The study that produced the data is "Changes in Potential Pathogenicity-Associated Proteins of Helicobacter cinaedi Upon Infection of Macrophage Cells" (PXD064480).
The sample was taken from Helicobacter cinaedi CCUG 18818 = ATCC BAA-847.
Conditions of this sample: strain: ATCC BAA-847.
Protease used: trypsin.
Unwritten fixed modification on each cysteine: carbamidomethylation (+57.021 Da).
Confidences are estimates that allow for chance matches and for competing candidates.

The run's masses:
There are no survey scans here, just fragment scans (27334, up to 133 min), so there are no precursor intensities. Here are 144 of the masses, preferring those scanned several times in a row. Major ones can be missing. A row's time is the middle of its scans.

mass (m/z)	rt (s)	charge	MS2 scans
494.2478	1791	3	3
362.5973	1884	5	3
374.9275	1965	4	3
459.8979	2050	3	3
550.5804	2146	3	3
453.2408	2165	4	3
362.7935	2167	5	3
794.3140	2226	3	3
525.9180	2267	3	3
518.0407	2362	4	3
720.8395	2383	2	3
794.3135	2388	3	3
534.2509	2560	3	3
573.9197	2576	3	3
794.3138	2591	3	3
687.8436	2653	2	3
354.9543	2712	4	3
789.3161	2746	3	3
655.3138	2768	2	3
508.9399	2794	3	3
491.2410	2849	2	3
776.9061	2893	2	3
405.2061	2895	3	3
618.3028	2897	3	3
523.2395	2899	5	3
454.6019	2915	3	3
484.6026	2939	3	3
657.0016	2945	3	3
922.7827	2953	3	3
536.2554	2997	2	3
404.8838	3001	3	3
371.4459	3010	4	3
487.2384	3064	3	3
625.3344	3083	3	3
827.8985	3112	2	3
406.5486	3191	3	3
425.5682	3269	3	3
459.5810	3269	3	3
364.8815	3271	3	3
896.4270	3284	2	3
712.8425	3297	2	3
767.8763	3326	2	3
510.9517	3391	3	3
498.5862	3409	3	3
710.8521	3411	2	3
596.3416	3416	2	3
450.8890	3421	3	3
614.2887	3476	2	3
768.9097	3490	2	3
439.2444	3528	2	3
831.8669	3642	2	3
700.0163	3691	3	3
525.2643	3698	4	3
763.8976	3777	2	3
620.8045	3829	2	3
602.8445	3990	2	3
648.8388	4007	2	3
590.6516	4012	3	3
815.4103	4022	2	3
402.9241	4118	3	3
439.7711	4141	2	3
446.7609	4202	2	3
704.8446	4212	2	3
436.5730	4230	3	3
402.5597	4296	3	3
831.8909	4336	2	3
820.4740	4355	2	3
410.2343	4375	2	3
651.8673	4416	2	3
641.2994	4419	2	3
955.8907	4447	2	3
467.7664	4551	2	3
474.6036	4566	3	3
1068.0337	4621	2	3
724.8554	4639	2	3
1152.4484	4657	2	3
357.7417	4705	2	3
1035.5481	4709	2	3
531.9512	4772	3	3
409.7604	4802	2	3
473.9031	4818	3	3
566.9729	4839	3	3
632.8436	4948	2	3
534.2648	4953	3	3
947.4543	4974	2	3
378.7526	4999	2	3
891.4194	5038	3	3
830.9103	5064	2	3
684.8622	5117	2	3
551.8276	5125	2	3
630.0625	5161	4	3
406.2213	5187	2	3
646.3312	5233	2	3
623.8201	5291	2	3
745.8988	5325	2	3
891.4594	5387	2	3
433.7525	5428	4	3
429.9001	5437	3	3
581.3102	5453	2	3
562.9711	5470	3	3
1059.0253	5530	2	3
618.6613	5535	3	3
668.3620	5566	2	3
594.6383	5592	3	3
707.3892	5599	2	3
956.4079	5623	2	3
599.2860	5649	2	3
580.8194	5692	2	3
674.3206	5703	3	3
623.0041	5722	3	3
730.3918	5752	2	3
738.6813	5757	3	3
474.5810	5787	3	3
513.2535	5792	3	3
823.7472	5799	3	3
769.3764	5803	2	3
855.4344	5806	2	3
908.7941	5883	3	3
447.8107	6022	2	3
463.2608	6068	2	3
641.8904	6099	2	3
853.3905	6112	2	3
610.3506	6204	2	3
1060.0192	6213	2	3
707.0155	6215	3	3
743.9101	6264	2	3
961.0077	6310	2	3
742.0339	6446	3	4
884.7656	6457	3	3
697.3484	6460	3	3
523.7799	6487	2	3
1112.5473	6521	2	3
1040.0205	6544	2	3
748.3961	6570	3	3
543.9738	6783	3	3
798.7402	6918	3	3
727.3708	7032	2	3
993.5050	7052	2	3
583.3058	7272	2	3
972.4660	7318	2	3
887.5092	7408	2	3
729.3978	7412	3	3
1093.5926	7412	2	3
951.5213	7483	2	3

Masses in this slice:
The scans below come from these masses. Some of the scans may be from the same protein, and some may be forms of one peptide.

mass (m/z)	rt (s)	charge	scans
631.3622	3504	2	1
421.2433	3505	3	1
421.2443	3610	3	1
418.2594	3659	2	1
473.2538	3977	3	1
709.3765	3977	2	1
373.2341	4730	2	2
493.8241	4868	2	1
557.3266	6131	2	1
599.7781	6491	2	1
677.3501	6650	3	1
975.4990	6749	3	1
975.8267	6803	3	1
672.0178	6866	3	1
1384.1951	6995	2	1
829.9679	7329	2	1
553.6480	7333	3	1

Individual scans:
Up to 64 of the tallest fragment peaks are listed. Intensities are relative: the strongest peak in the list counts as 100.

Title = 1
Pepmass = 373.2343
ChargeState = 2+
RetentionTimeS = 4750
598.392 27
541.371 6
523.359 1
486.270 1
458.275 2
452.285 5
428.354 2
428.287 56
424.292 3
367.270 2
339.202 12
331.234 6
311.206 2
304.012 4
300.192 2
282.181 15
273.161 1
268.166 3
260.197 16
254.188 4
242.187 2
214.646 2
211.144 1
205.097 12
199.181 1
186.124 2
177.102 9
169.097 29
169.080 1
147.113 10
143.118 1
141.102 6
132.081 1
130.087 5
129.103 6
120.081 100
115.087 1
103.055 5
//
Best candidate: FGLPAIK
Match probability: 99%
Fragment ions: 147.11: y1 +K | 260.20: y2 +I | 331.23: y3 +A | 428.29: y4 +P | 214.65: y4++ | 541.37: y5 +L | 598.39: y6 +G | 205.10: b2 +FG | 486.27: b5 +LPA | 129.10: y1-H2O | 130.09: y1-NH3 | 242.19: y2-H2O | 177.10: a2 | 458.28: a5 | 141.10: int(PA-CO) | 169.10: int(PA) | 211.14: int(LP) | 268.17: int(GLP) | 282.18: int(LPA) | 339.20: int(GLPA) | 120.08: Imm-F

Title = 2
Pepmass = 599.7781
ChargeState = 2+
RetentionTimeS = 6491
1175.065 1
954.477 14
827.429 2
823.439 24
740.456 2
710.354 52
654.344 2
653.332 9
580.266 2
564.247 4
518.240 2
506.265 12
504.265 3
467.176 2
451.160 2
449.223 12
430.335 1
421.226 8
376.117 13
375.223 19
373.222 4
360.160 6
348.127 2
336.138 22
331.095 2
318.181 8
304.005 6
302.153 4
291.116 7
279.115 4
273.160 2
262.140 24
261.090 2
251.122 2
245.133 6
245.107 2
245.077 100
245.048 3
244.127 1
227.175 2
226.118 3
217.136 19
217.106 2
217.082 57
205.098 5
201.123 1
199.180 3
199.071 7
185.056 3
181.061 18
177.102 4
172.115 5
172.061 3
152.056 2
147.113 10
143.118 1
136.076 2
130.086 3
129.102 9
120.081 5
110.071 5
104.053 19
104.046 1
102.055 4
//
Best candidate: DEMIGFMIDK
Match probability: 99%
Fragment ions: 147.11: y1 +K | 262.14: y2 +D | 375.22: y3 +I | 506.27: y4 +M | 653.33: y5 +F | 710.35: y6 +G | 823.44: y7 +I | 954.48: y8 +M | 245.08: b2 +DE | 376.12: b3 +M | 129.10: y1-H2O | 130.09: y1-NH3 | 244.13: y2-H2O | 217.08: a2 | 177.10: int(GF-CO) | 205.10: int(GF) | 217.14: int(MI-CO) | 245.13: int(MI) | 251.12: int(FM-CO) | 261.09: int(EM) | 279.12: int(FM) | 302.15: int(MIG) | 318.18: int(IGF) | 336.14: int(GFM) | 360.16: int(MID) | 449.22: int(MIGF) | 102.06: Imm-E | 104.05: Imm-M | 120.08: Imm-F

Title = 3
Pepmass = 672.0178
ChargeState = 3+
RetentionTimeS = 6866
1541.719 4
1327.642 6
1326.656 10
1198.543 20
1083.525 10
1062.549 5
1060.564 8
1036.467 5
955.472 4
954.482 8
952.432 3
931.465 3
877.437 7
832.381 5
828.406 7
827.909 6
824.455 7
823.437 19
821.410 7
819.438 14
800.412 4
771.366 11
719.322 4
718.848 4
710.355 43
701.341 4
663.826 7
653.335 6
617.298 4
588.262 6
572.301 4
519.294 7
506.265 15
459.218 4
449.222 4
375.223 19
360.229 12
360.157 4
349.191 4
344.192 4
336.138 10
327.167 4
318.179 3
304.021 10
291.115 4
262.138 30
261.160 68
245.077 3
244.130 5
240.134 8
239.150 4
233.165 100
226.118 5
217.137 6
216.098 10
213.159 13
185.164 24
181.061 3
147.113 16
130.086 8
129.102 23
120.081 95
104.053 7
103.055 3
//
Compared with scan 2, this peptide measures about 815.49 Da heavier. Recurring here: scan 2's y1, y2, y3, y4, y5, y6, y7 and y8. Shifted by that mass: scan 2's b2 to 1060.56 (b9 here).
Best candidate: FLVISQKDEMIGFMIDK
Match probability: 99%
Fragment ions: 147.11: y1 +K | 262.14: y2 +D | 375.22: y3 +I | 506.27: y4 +M | 653.34: y5 +F | 327.17: y5++ | 710.36: y6 +G | 823.44: y7 +I | 954.48: y8 +M | 1083.53: y9 +E | 1198.54: y10 +D | 1326.66: y11 +K | 663.83: y11++ | 1541.72: y13 +SQ | 771.37: y13++ | 827.91: y14++ +I | 877.44: y15++ +V | 261.16: b2 +FL | 360.23: b3 +V | 1060.56: b9 | 129.10: y1-H2O | 130.09: y1-NH3 | 244.13: y2-H2O | 718.85: y12-H2O++ | 233.17: a2 | 185.16: int(LV-CO) | 213.16: int(LV) | 216.10: int(SQ) | 245.08: int(DE) | 318.18: int(IGF) | 336.14: int(GFM) | 344.19: int(SQK) | 360.16: int(MID) | 449.22: int(MIGF) | 459.22: int(SQKD) | 104.05: Imm-M | 120.08: Imm-F | 828.41: y14++ isotope

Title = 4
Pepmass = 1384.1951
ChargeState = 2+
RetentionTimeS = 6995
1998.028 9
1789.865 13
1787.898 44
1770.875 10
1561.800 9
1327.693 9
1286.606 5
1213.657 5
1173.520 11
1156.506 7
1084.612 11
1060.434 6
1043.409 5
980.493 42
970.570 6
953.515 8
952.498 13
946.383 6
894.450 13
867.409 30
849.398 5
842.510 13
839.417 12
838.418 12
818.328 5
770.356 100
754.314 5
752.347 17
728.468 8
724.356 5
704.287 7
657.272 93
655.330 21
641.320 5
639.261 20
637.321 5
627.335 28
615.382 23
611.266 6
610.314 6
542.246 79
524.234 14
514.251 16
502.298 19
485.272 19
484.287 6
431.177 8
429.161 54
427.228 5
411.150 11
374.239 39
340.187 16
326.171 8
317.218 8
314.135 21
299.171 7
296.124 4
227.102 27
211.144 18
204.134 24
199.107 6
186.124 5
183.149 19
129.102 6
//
Best candidate: IPESDIDPIPESFNENQNLLQGIGK
Match probability: 99%
Fragment ions: 204.13: y2 +GK | 317.22: y3 +I | 374.24: y4 +G | 502.30: y5 +Q | 615.38: y6 +L | 728.47: y7 +L | 842.51: y8 +N | 970.57: y9 +Q | 1084.61: y10 +N | 1213.66: y11 +E | 1327.69: y12 +N | 1561.80: y14 +SF | 1787.90: y16 +PE | 894.45: y16++ | 1998.03: y18 +PI | 211.14: b2 +IP | 340.19: b3 +E | 542.25: b5 +SD | 655.33: b6 +I | 770.36: b7 +D | 867.41: b8 +P | 980.49: b9 +I | 129.10: y1-H2O | 186.12: y2-H2O | 485.27: y5-NH3 | 1770.88: y16-NH3 | 524.23: b5-H2O | 637.32: b6-H2O | 752.35: b7-H2O | 849.40: b8-H2O | 183.15: a2 | 514.25: a5 | 627.34: a6 | 839.42: a8 | 952.50: a9 | 199.11: int(PE-CO) | 227.10: int(PE) | 296.12: int(PES-H2O) | 299.17: int(LQG) | 314.14: int(PES) | 326.17: int(IDP) | 429.16: int(PESD) | 431.18: int(SDID) | 657.27: int(PESDID) | 704.29: int(PESFNE)

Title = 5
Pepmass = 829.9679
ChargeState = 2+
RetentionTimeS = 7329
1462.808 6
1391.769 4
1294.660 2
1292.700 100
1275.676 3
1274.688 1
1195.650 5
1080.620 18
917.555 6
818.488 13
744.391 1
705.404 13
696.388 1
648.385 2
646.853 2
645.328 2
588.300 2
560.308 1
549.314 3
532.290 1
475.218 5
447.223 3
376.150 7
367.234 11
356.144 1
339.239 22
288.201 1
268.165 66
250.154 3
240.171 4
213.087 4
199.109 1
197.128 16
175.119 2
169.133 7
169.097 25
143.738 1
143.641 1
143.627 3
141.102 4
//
Best candidate: VPAVPDYVLGVFNLR
Match probability: 99%
Fragment ions: 175.12: y1 +R | 288.20: y2 +L | 549.31: y4 +FN | 648.39: y5 +V | 705.40: y6 +G | 818.49: y7 +L | 917.56: y8 +V | 1080.62: y9 +Y | 1195.65: y10 +D | 1292.70: y11 +P | 646.85: y11++ | 1391.77: y12 +V | 696.39: y12++ | 1462.81: y13 +A | 197.13: b2 +VP | 268.17: b3 +A | 367.23: b4 +V | 532.29: y4-NH3 | 1274.69: y11-H2O | 1275.68: y11-NH3 | 250.15: b3-H2O | 169.13: a2 | 240.17: a3 | 339.24: a4 | 141.10: int(PA-CO) | 169.10: int(PA) | 213.09: int(PD) | 376.15: int(PDY) | 475.22: int(VPDY) | 588.30: int(PDYVL) | 645.33: int(PDYVLG)

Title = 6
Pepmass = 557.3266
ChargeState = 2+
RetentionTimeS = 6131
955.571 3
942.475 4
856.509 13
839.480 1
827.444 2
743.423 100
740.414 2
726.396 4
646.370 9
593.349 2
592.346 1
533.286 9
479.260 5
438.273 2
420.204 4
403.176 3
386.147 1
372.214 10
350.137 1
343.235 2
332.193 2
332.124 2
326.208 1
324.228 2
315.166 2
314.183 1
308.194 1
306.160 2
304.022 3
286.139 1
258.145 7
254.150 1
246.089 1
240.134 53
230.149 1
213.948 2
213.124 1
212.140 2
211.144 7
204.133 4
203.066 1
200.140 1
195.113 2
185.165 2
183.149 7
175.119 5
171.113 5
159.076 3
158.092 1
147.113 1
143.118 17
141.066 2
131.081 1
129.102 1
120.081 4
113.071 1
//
Best candidate: GTVLPLINMR
Match probability: 99%
Fragment ions: 175.12: y1 +R | 306.16: y2 +M | 420.20: y3 +N | 533.29: y4 +I | 646.37: y5 +L | 743.42: y6 +P | 372.21: y6++ | 856.51: y7 +L | 955.57: y8 +V | 159.08: b2 +GT | 258.15: b3 +V | 158.09: y1-NH3 | 403.18: y3-NH3 | 726.40: y6-NH3 | 839.48: y7-NH3 | 141.07: b2-H2O | 240.13: b3-H2O | 131.08: a2 | 230.15: a3 | 183.15: int(LP-CO) | 211.14: int(LP) | 246.09: int(NM) | 324.23: int(LPL) | 438.27: int(PLIN)
Probably co-isolated: GLDSFIFQGK (2+), giving 147.11: y1 | 171.11: b2 | 204.13: y2 | 286.14: b3 | 332.19: y3 | 479.26: y4 | 592.35: y5

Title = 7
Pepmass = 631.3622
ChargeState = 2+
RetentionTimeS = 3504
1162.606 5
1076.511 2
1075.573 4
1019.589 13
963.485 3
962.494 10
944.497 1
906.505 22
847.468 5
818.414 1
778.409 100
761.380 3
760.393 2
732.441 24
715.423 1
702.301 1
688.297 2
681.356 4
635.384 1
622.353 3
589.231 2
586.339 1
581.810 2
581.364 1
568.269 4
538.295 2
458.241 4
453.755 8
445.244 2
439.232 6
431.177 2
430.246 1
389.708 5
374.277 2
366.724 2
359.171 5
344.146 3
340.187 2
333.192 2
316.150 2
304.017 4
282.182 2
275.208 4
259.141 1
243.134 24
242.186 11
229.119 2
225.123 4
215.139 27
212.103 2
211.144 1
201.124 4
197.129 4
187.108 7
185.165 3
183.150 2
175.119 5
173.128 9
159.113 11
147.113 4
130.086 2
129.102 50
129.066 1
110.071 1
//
Best candidate: EIIKPIEYTR
Match probability: 99%
Fragment ions: 175.12: y1 +R | 439.23: y3 +YT | 568.27: y4 +E | 681.36: y5 +I | 778.41: y6 +P | 389.71: y6++ | 906.51: y7 +K | 453.76: y7++ | 1019.59: y8 +I | 243.13: b2 +EI | 581.36: b5 +IKP | 259.14: y2-NH3 | 760.39: y6-H2O | 761.38: y6-NH3 | 445.24: y7-NH3++ | 225.12: b2-H2O | 282.18: b5-H2O++ | 215.14: a2 | 622.35: p-H2O++ | 183.15: int(PI-CO) | 211.14: int(PI) | 242.19: int(IK) | 340.19: int(PIE)

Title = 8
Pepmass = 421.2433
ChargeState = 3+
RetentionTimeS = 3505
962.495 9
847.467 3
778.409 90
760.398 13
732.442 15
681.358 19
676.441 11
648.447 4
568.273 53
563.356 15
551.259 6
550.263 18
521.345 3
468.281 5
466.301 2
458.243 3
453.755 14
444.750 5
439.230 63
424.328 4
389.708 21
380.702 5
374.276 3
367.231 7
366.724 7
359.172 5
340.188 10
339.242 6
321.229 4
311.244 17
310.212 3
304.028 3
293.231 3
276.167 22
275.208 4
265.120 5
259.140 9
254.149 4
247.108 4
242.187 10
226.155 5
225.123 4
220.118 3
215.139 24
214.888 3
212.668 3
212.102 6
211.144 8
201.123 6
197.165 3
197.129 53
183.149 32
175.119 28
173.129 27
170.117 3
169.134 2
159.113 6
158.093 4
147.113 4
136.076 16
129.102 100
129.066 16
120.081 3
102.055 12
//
Same neutral mass as scan 7, at another charge and at about the same time. Recurring here: that scan's y1, y3, y4, y5, y6, y6++ and y7++.
Best candidate: EIIKPIEYTR
Match probability: 99%
Fragment ions: 175.12: y1 +R | 276.17: y2 +T | 439.23: y3 +Y | 220.12: y3++ | 568.27: y4 +E | 681.36: y5 +I | 778.41: y6 +P | 389.71: y6++ | 453.76: y7++ +K | 158.09: y1-NH3 | 259.14: y2-NH3 | 550.26: y4-H2O | 760.40: y6-H2O | 380.70: y6-H2O++ | 444.75: y7-H2O++ | 225.12: b2-H2O | 466.30: b4-H2O | 563.36: b5-H2O | 676.44: b6-H2O | 102.06: a1 | 215.14: a2 | 183.15: int(PI-CO) | 211.14: int(PI) | 226.16: int(KP) | 242.19: int(IK) | 247.11: int(YT-H2O) | 265.12: int(YT) | 339.24: int(IKP) | 340.19: int(PIE) | 468.28: int(KPIE) | 136.08: Imm-Y
Probably co-isolated: VSLDDPNFVKK (3+), giving 147.11: y1 | 275.21: y2 | 374.28: y3 | 521.35: y4 | 732.44: y6 | 847.47: y7 | 962.50: y8

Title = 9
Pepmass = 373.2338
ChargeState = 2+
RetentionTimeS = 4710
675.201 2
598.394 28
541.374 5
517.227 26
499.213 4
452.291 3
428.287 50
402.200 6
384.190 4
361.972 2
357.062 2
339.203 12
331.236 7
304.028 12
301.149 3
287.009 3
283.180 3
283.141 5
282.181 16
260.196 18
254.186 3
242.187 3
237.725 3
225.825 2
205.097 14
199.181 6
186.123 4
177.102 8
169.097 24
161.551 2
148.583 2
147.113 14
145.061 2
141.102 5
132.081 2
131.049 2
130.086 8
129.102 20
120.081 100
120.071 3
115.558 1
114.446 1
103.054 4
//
Same precursor as scan 1. The peaks in common include scan 1's b2, y1, y2, y3, y4, y5 and y6.
Best candidate: FGLPAIK
Match probability: 99%
Fragment ions: 147.11: y1 +K | 260.20: y2 +I | 331.24: y3 +A | 428.29: y4 +P | 541.37: y5 +L | 598.39: y6 +G | 205.10: b2 +FG | 129.10: y1-H2O | 130.09: y1-NH3 | 242.19: y2-H2O | 177.10: a2 | 141.10: int(PA-CO) | 169.10: int(PA) | 282.18: int(LPA) | 339.20: int(GLPA) | 120.08: Imm-F

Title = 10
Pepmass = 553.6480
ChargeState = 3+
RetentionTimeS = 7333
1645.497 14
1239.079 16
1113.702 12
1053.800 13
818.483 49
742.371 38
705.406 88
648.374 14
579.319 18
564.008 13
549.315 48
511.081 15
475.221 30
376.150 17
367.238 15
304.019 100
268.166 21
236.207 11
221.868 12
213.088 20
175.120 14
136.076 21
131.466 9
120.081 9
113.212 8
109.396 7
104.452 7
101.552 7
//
The same neutral mass as scan 5, at another charge and at about the same time. Shared peaks include that scan's b3, b4, y1, y4, y5, y6 and y7.
Best candidate: VPAVPDYVLGVFNLR
Match probability: 99%
Fragment ions: 175.12: y1 +R | 549.32: y4 +FNL | 648.37: y5 +V | 705.41: y6 +G | 818.48: y7 +L | 268.17: b3 +VPA | 367.24: b4 +V | 579.32: b6 +PD | 742.37: b7 +Y | 213.09: int(PD) | 376.15: int(PDY) | 475.22: int(VPDY) | 120.08: Imm-F | 136.08: Imm-Y

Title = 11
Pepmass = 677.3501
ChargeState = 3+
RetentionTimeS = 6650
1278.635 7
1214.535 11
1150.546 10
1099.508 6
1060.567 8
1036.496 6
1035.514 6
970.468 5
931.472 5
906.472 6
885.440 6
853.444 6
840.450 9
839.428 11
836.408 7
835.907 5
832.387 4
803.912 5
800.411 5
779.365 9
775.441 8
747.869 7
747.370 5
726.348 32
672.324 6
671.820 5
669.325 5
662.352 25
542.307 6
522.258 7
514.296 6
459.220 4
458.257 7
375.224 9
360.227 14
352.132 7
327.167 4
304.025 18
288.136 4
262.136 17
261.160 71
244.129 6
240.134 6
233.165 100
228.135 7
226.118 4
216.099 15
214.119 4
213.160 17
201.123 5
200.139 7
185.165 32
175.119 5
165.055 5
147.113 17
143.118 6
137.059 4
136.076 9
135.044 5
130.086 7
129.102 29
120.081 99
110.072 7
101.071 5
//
Relative to scan 3, this peptide measures about 16.00 Da heavier. Recurring here: scan 3's b2, b3, b9, y1, y2 and y3. Moved by the same mass: scan 3's y4 to 522.26, y5 to 669.33, y6 to 726.35, y7 to 839.43, y8 to 970.47.
Best candidate: FLVISQKDEMIGFM[Oxidation]IDK
Match probability: 99%
Fragment ions: 147.11: y1 +K | 262.14: y2 +D | 375.22: y3 +I | 522.26: y4 +M[Oxidation] | 669.33: y5 +F | 726.35: y6 +G | 839.43: y7 +I | 970.47: y8 +M | 1099.51: y9 +E | 1214.54: y10 +D | 671.82: y11++ +K | 779.37: y13++ +SQ | 835.91: y14++ +I | 885.44: y15++ +V | 261.16: b2 +FL | 360.23: b3 +V | 1060.57: b9 | 129.10: y1-H2O | 130.09: y1-NH3 | 244.13: y2-H2O | 458.26: y4-CH4SO | 662.35: y6-CH4SO | 906.47: y8-CH4SO | 1035.51: y9-CH4SO | 1150.55: y10-CH4SO | 1278.64: y11-CH4SO | 747.37: y13-CH4SO++ | 803.91: y14-CH4SO++ | 853.44: y15-CH4SO++ | 233.17: a2 | 185.17: int(LV-CO) | 201.12: int(IS) | 213.16: int(LV) | 216.10: int(SQ) | 352.13: int(GFM[Oxidation]) | 459.22: int(SQKD) | 101.07: Imm-Q | 120.08: Imm-F | 672.32: y11++ isotope | 747.87: y13-CH4SO++ isotope | 836.41: y14++ isotope

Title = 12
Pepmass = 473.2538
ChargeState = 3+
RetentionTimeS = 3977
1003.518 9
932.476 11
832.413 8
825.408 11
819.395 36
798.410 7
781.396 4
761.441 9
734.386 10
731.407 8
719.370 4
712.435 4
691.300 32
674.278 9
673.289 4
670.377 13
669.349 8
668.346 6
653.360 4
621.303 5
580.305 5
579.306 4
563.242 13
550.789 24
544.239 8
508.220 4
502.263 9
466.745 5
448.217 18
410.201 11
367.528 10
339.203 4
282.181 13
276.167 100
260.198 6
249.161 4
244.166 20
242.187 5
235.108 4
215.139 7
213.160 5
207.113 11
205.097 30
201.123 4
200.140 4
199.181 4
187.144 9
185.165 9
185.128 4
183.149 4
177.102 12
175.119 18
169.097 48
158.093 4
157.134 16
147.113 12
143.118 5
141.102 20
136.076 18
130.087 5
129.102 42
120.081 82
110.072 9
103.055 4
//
Compared with scan 1, this peptide measures about 672.29 Da heavier. Shared peaks include scan 1's b2. Shifted by that mass, divided by the ion's charge: scan 1's y1 to 819.40 (y7 here), y2 to 932.48 (y8 here), y3 to 1003.52 (y9 here), y4++ to 550.79 (y10++ here).
Best candidate: FGLPAIKQDGDTR
Match probability: 99%
Fragment ions: 175.12: y1 +R | 276.17: y2 +T | 448.22: y4 +GD | 563.24: y5 +D | 691.30: y6 +Q | 819.40: y7 +K | 410.20: y7++ | 932.48: y8 +I | 466.75: y8++ | 1003.52: y9 +A | 502.26: y9++ | 550.79: y10++ +P | 367.53: y10+++ | 205.10: b2 +FG | 158.09: y1-NH3 | 673.29: y6-H2O | 674.28: y6-NH3 | 177.10: a2 | 141.10: int(PA-CO) | 157.13: int(AI-CO) | 169.10: int(PA) | 185.13: int(AI) | 242.19: int(IK) | 282.18: int(LPA) | 339.20: int(GLPA) | 653.36: int(PAIKQD) | 120.08: Imm-F

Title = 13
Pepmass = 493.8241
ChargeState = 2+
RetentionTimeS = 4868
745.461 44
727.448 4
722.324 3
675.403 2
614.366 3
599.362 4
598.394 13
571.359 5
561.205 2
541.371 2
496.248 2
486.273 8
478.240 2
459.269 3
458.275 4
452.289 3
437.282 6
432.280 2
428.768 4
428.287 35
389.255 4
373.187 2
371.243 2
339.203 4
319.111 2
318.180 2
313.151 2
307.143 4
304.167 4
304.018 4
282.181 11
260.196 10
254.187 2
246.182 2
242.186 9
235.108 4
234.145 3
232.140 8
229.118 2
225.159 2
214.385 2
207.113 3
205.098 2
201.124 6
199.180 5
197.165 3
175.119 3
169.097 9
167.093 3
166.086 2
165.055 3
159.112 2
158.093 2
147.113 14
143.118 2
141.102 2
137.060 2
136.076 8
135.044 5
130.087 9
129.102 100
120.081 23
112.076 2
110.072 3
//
Against scan 1, this peptide measures about 241.18 Da heavier. Recurring here: scan 1's y1, y2, y4, y5 and y6. Shifted by that mass: scan 1's b5 to 727.45 (b7 here).
Best candidate: LKFGLPAIK
Match probability: 99%
Fragment ions: 147.11: y1 +K | 260.20: y2 +I | 428.29: y4 +PA | 541.37: y5 +L | 598.39: y6 +G | 745.46: y7 +F | 437.28: y8++ +K | 242.19: b2 +LK | 389.26: b3 +F | 727.45: b7 | 129.10: y1-H2O | 130.09: y1-NH3 | 428.77: y8-NH3++ | 225.16: b2-NH3 | 371.24: b3-H2O | 141.10: int(PA-CO) | 169.10: int(PA) | 205.10: int(FG) | 282.18: int(LPA) | 318.18: int(FGL) | 339.20: int(GLPA) | 120.08: Imm-F

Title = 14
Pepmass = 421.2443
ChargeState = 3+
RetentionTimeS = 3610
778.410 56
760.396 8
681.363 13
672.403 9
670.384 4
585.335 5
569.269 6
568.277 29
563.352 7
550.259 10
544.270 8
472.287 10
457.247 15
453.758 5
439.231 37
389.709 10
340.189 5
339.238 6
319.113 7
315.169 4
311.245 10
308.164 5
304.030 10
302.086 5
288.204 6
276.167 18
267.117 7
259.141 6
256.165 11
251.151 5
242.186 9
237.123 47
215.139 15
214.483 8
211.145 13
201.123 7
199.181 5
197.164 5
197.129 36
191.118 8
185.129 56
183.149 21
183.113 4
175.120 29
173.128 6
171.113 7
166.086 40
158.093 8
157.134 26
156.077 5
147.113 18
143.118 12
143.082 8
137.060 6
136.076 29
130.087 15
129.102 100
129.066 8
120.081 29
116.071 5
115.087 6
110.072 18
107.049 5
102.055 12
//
Same neutral mass as scan 7, at another charge, but 2 min later. Shared peaks include scan 7's y1, y3, y4, y5, y6, y6++ and y7++.
Best candidate: EIIKPIEYTR
Match probability: 99%
Fragment ions: 175.12: y1 +R | 276.17: y2 +T | 439.23: y3 +Y | 568.28: y4 +E | 681.36: y5 +I | 778.41: y6 +P | 389.71: y6++ | 453.76: y7++ +K | 158.09: y1-NH3 | 259.14: y2-NH3 | 550.26: y4-H2O | 760.40: y6-H2O | 563.35: b5-H2O | 102.06: a1 | 215.14: a2 | 339.24: int(IKP) | 340.19: int(PIE) | 136.08: Imm-Y

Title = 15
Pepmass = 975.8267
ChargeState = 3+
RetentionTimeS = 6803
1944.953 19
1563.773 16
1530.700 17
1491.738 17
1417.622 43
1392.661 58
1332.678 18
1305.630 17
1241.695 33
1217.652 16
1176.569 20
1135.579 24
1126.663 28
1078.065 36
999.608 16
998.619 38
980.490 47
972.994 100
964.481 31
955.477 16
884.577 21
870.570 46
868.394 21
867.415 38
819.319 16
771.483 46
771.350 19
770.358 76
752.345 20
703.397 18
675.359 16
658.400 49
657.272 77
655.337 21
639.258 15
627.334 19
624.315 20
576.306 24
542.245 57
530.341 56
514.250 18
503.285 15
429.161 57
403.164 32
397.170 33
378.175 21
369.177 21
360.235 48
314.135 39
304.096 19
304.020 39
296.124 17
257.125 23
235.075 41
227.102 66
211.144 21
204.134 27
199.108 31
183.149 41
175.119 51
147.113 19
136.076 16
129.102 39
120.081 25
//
Best candidate: IPESDIDPIPESFNEN[Deamidated]QNLLQGIGKR as its M+1 isotope
Match probability: 80%
Fragment ions: 175.12: y1 +R | 360.24: y3 +GK | 530.34: y5 +GI | 658.40: y6 +Q | 771.48: y7 +L | 884.58: y8 +L | 998.62: y9 +N | 1126.66: y10 +Q | 1241.70: y11 +N[Deamidated] | 972.99: y17++ | 1078.07: y19++ +PI | 1135.58: y20++ +D | 211.14: b2 +IP | 542.25: b5 +ESD | 655.34: b6 +I | 770.36: b7 +D | 867.42: b8 +P | 980.49: b9 +I | 964.48: y17-NH3++ | 752.35: b7-H2O | 183.15: a2 | 514.25: a5 | 627.33: a6 | 199.11: int(PE-CO) | 227.10: int(PE) | 296.12: int(PES-H2O) | 314.14: int(PES) | 429.16: int(PESD) | 657.27: int(PESDID) | 120.08: Imm-F

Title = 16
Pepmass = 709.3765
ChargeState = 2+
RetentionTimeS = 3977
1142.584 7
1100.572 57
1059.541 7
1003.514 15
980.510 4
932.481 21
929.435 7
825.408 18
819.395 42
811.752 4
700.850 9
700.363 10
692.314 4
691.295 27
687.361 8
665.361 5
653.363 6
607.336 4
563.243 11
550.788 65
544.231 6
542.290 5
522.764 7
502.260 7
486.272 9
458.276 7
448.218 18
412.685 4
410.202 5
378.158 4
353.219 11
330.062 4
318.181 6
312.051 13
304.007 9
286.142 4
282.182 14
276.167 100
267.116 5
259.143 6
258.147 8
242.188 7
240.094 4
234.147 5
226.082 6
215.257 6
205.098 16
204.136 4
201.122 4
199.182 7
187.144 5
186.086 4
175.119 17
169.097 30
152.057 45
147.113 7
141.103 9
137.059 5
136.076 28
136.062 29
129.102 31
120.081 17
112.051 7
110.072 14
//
The same neutral mass as scan 12, at another charge and at about the same time. The peaks in common include scan 12's y5, y6, y7, y7++, y8, y9, y9++ and y10++.
Best candidate: FGLPAIKQDGDTR
Match probability: 99%
Fragment ions: 175.12: y1 +R | 276.17: y2 +T | 448.22: y4 +GD | 563.24: y5 +D | 691.30: y6 +Q | 819.40: y7 +K | 410.20: y7++ | 932.48: y8 +I | 1003.51: y9 +A | 502.26: y9++ | 1100.57: y10 +P | 550.79: y10++ | 607.34: y11++ +L | 205.10: b2 +FG | 318.18: b3 +L | 486.27: b5 +PA | 1142.58: b11 | 259.14: y2-NH3 | 458.28: a5 | 700.36: p-H2O++ | 141.10: int(PA-CO) | 169.10: int(PA) | 242.19: int(IK) | 282.18: int(LPA) | 653.36: int(PAIKQD) | 120.08: Imm-F

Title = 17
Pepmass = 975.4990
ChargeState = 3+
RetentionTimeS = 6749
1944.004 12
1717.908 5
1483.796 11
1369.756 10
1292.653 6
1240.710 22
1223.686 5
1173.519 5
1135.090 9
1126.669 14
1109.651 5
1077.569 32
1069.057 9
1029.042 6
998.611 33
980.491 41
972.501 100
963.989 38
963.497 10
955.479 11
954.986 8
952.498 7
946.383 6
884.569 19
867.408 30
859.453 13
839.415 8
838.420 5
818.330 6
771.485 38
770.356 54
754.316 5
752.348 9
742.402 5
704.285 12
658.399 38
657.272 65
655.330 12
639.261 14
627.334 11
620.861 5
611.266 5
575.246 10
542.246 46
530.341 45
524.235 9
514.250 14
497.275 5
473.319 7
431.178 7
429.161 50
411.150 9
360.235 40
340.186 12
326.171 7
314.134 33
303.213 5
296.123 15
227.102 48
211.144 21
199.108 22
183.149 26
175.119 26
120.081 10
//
Best candidate: IPESDIDPIPESFNENQNLLQGIGKR as its M+1 isotope
Match probability: 99%
Fragment ions: 175.12: y1 +R | 303.21: y2 +K | 360.24: y3 +G | 473.32: y4 +I | 530.34: y5 +G | 658.40: y6 +Q | 771.49: y7 +L | 884.57: y8 +L | 998.61: y9 +N | 1126.67: y10 +Q | 1240.71: y11 +N | 620.86: y11++ | 1369.76: y12 +E | 1483.80: y13 +N | 742.40: y13++ | 1717.91: y15 +SF | 859.45: y15++ | 1944.00: y17 +PE | 972.50: y17++ | 1029.04: y18++ +I | 1077.57: y19++ +P | 1135.09: y20++ +D | 1292.65: y23++ +SDI | 211.14: b2 +IP | 340.19: b3 +E | 542.25: b5 +SD | 655.33: b6 +I | 770.36: b7 +D | 867.41: b8 +P | 980.49: b9 +I | 1109.65: y10-NH3 | 1223.69: y11-NH3 | 963.50: y17-H2O++ | 963.99: y17-NH3++ | 1069.06: y19-NH3++ | 524.24: b5-H2O | 752.35: b7-H2O | 183.15: a2 | 514.25: a5 | 627.33: a6 | 839.42: a8 | 952.50: a9 | 199.11: int(PE-CO) | 227.10: int(PE) | 296.12: int(PES-H2O) | 314.13: int(PES) | 326.17: int(IDP) | 429.16: int(PESD) | 431.18: int(SDID) | 575.25: int(PESFN) | 657.27: int(PESDID) | 704.29: int(PESFNE) | 120.08: Imm-F

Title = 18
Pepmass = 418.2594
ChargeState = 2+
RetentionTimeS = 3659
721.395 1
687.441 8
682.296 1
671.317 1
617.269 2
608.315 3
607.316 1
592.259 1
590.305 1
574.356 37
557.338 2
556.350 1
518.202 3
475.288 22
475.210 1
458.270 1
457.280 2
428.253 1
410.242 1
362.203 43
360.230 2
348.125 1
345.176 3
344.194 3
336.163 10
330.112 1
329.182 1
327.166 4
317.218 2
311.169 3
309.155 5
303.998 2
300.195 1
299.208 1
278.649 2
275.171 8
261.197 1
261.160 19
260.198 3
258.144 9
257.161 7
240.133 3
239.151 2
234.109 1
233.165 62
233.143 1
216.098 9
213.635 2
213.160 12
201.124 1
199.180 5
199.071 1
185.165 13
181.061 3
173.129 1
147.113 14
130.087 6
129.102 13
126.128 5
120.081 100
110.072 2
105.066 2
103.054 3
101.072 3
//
Best candidate: FLVISQK as its M+1 isotope
Match probability: 99%
Fragment ions: 147.11: y1 +K | 275.17: y2 +Q | 362.20: y3 +S | 475.29: y4 +I | 574.36: y5 +V | 687.44: y6 +L | 261.16: b2 +FL | 360.23: b3 +V | 129.10: y1-H2O | 130.09: y1-NH3 | 257.16: y2-H2O | 258.14: y2-NH3 | 344.19: y3-H2O | 345.18: y3-NH3 | 457.28: y4-H2O | 556.35: y5-H2O | 233.17: a2 | 173.13: int(IS-CO) | 185.17: int(LV-CO) | 201.12: int(IS) | 213.16: int(LV) | 216.10: int(SQ) | 311.17: int(ISQ-H2O) | 329.18: int(ISQ) | 428.25: int(VISQ) | 101.07: Imm-Q | 120.08: Imm-F

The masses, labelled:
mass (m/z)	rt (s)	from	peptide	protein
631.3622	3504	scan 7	EIIKPIEYTR	cheW
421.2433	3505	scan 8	EIIKPIEYTR	cheW
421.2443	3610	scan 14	EIIKPIEYTR	cheW
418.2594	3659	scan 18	FLVISQK as its M+1 isotope	cheW
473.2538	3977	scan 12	FGLPAIKQDGDTR	cheW
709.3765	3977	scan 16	FGLPAIKQDGDTR	cheW
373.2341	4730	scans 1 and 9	FGLPAIK	cheW
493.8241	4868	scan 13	LKFGLPAIK	cheW
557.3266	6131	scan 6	GTVLPLINMR	cheW
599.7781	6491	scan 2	DEMIGFMIDK	cheW
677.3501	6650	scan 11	FLVISQKDEMIGFM[Oxidation]IDK	cheW
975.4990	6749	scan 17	IPESDIDPIPESFNENQNLLQGIGKR as its M+1 isotope	cheW
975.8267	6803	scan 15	IPESDIDPIPESFNEN[Deamidated]QNLLQGIGKR as its M+1 isotope (uncertain)	cheW, if the peptide is right
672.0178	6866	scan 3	FLVISQKDEMIGFMIDK	cheW
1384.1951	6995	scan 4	IPESDIDPIPESFNENQNLLQGIGK	cheW
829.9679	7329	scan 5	VPAVPDYVLGVFNLR	cheW
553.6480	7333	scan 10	VPAVPDYVLGVFNLR	cheW

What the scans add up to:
- Scans 1, 2, 3, 4, 5, 6, 7, 8, 9, 10, 11, 12, 13, 14, 16, 17 and 18: 11 peptides of CheW-like protein (cheW, A0AAI8MQ25). These scans cover residues 49-115 and 122-147 of its 165 residues. Scan 15 may belong here too.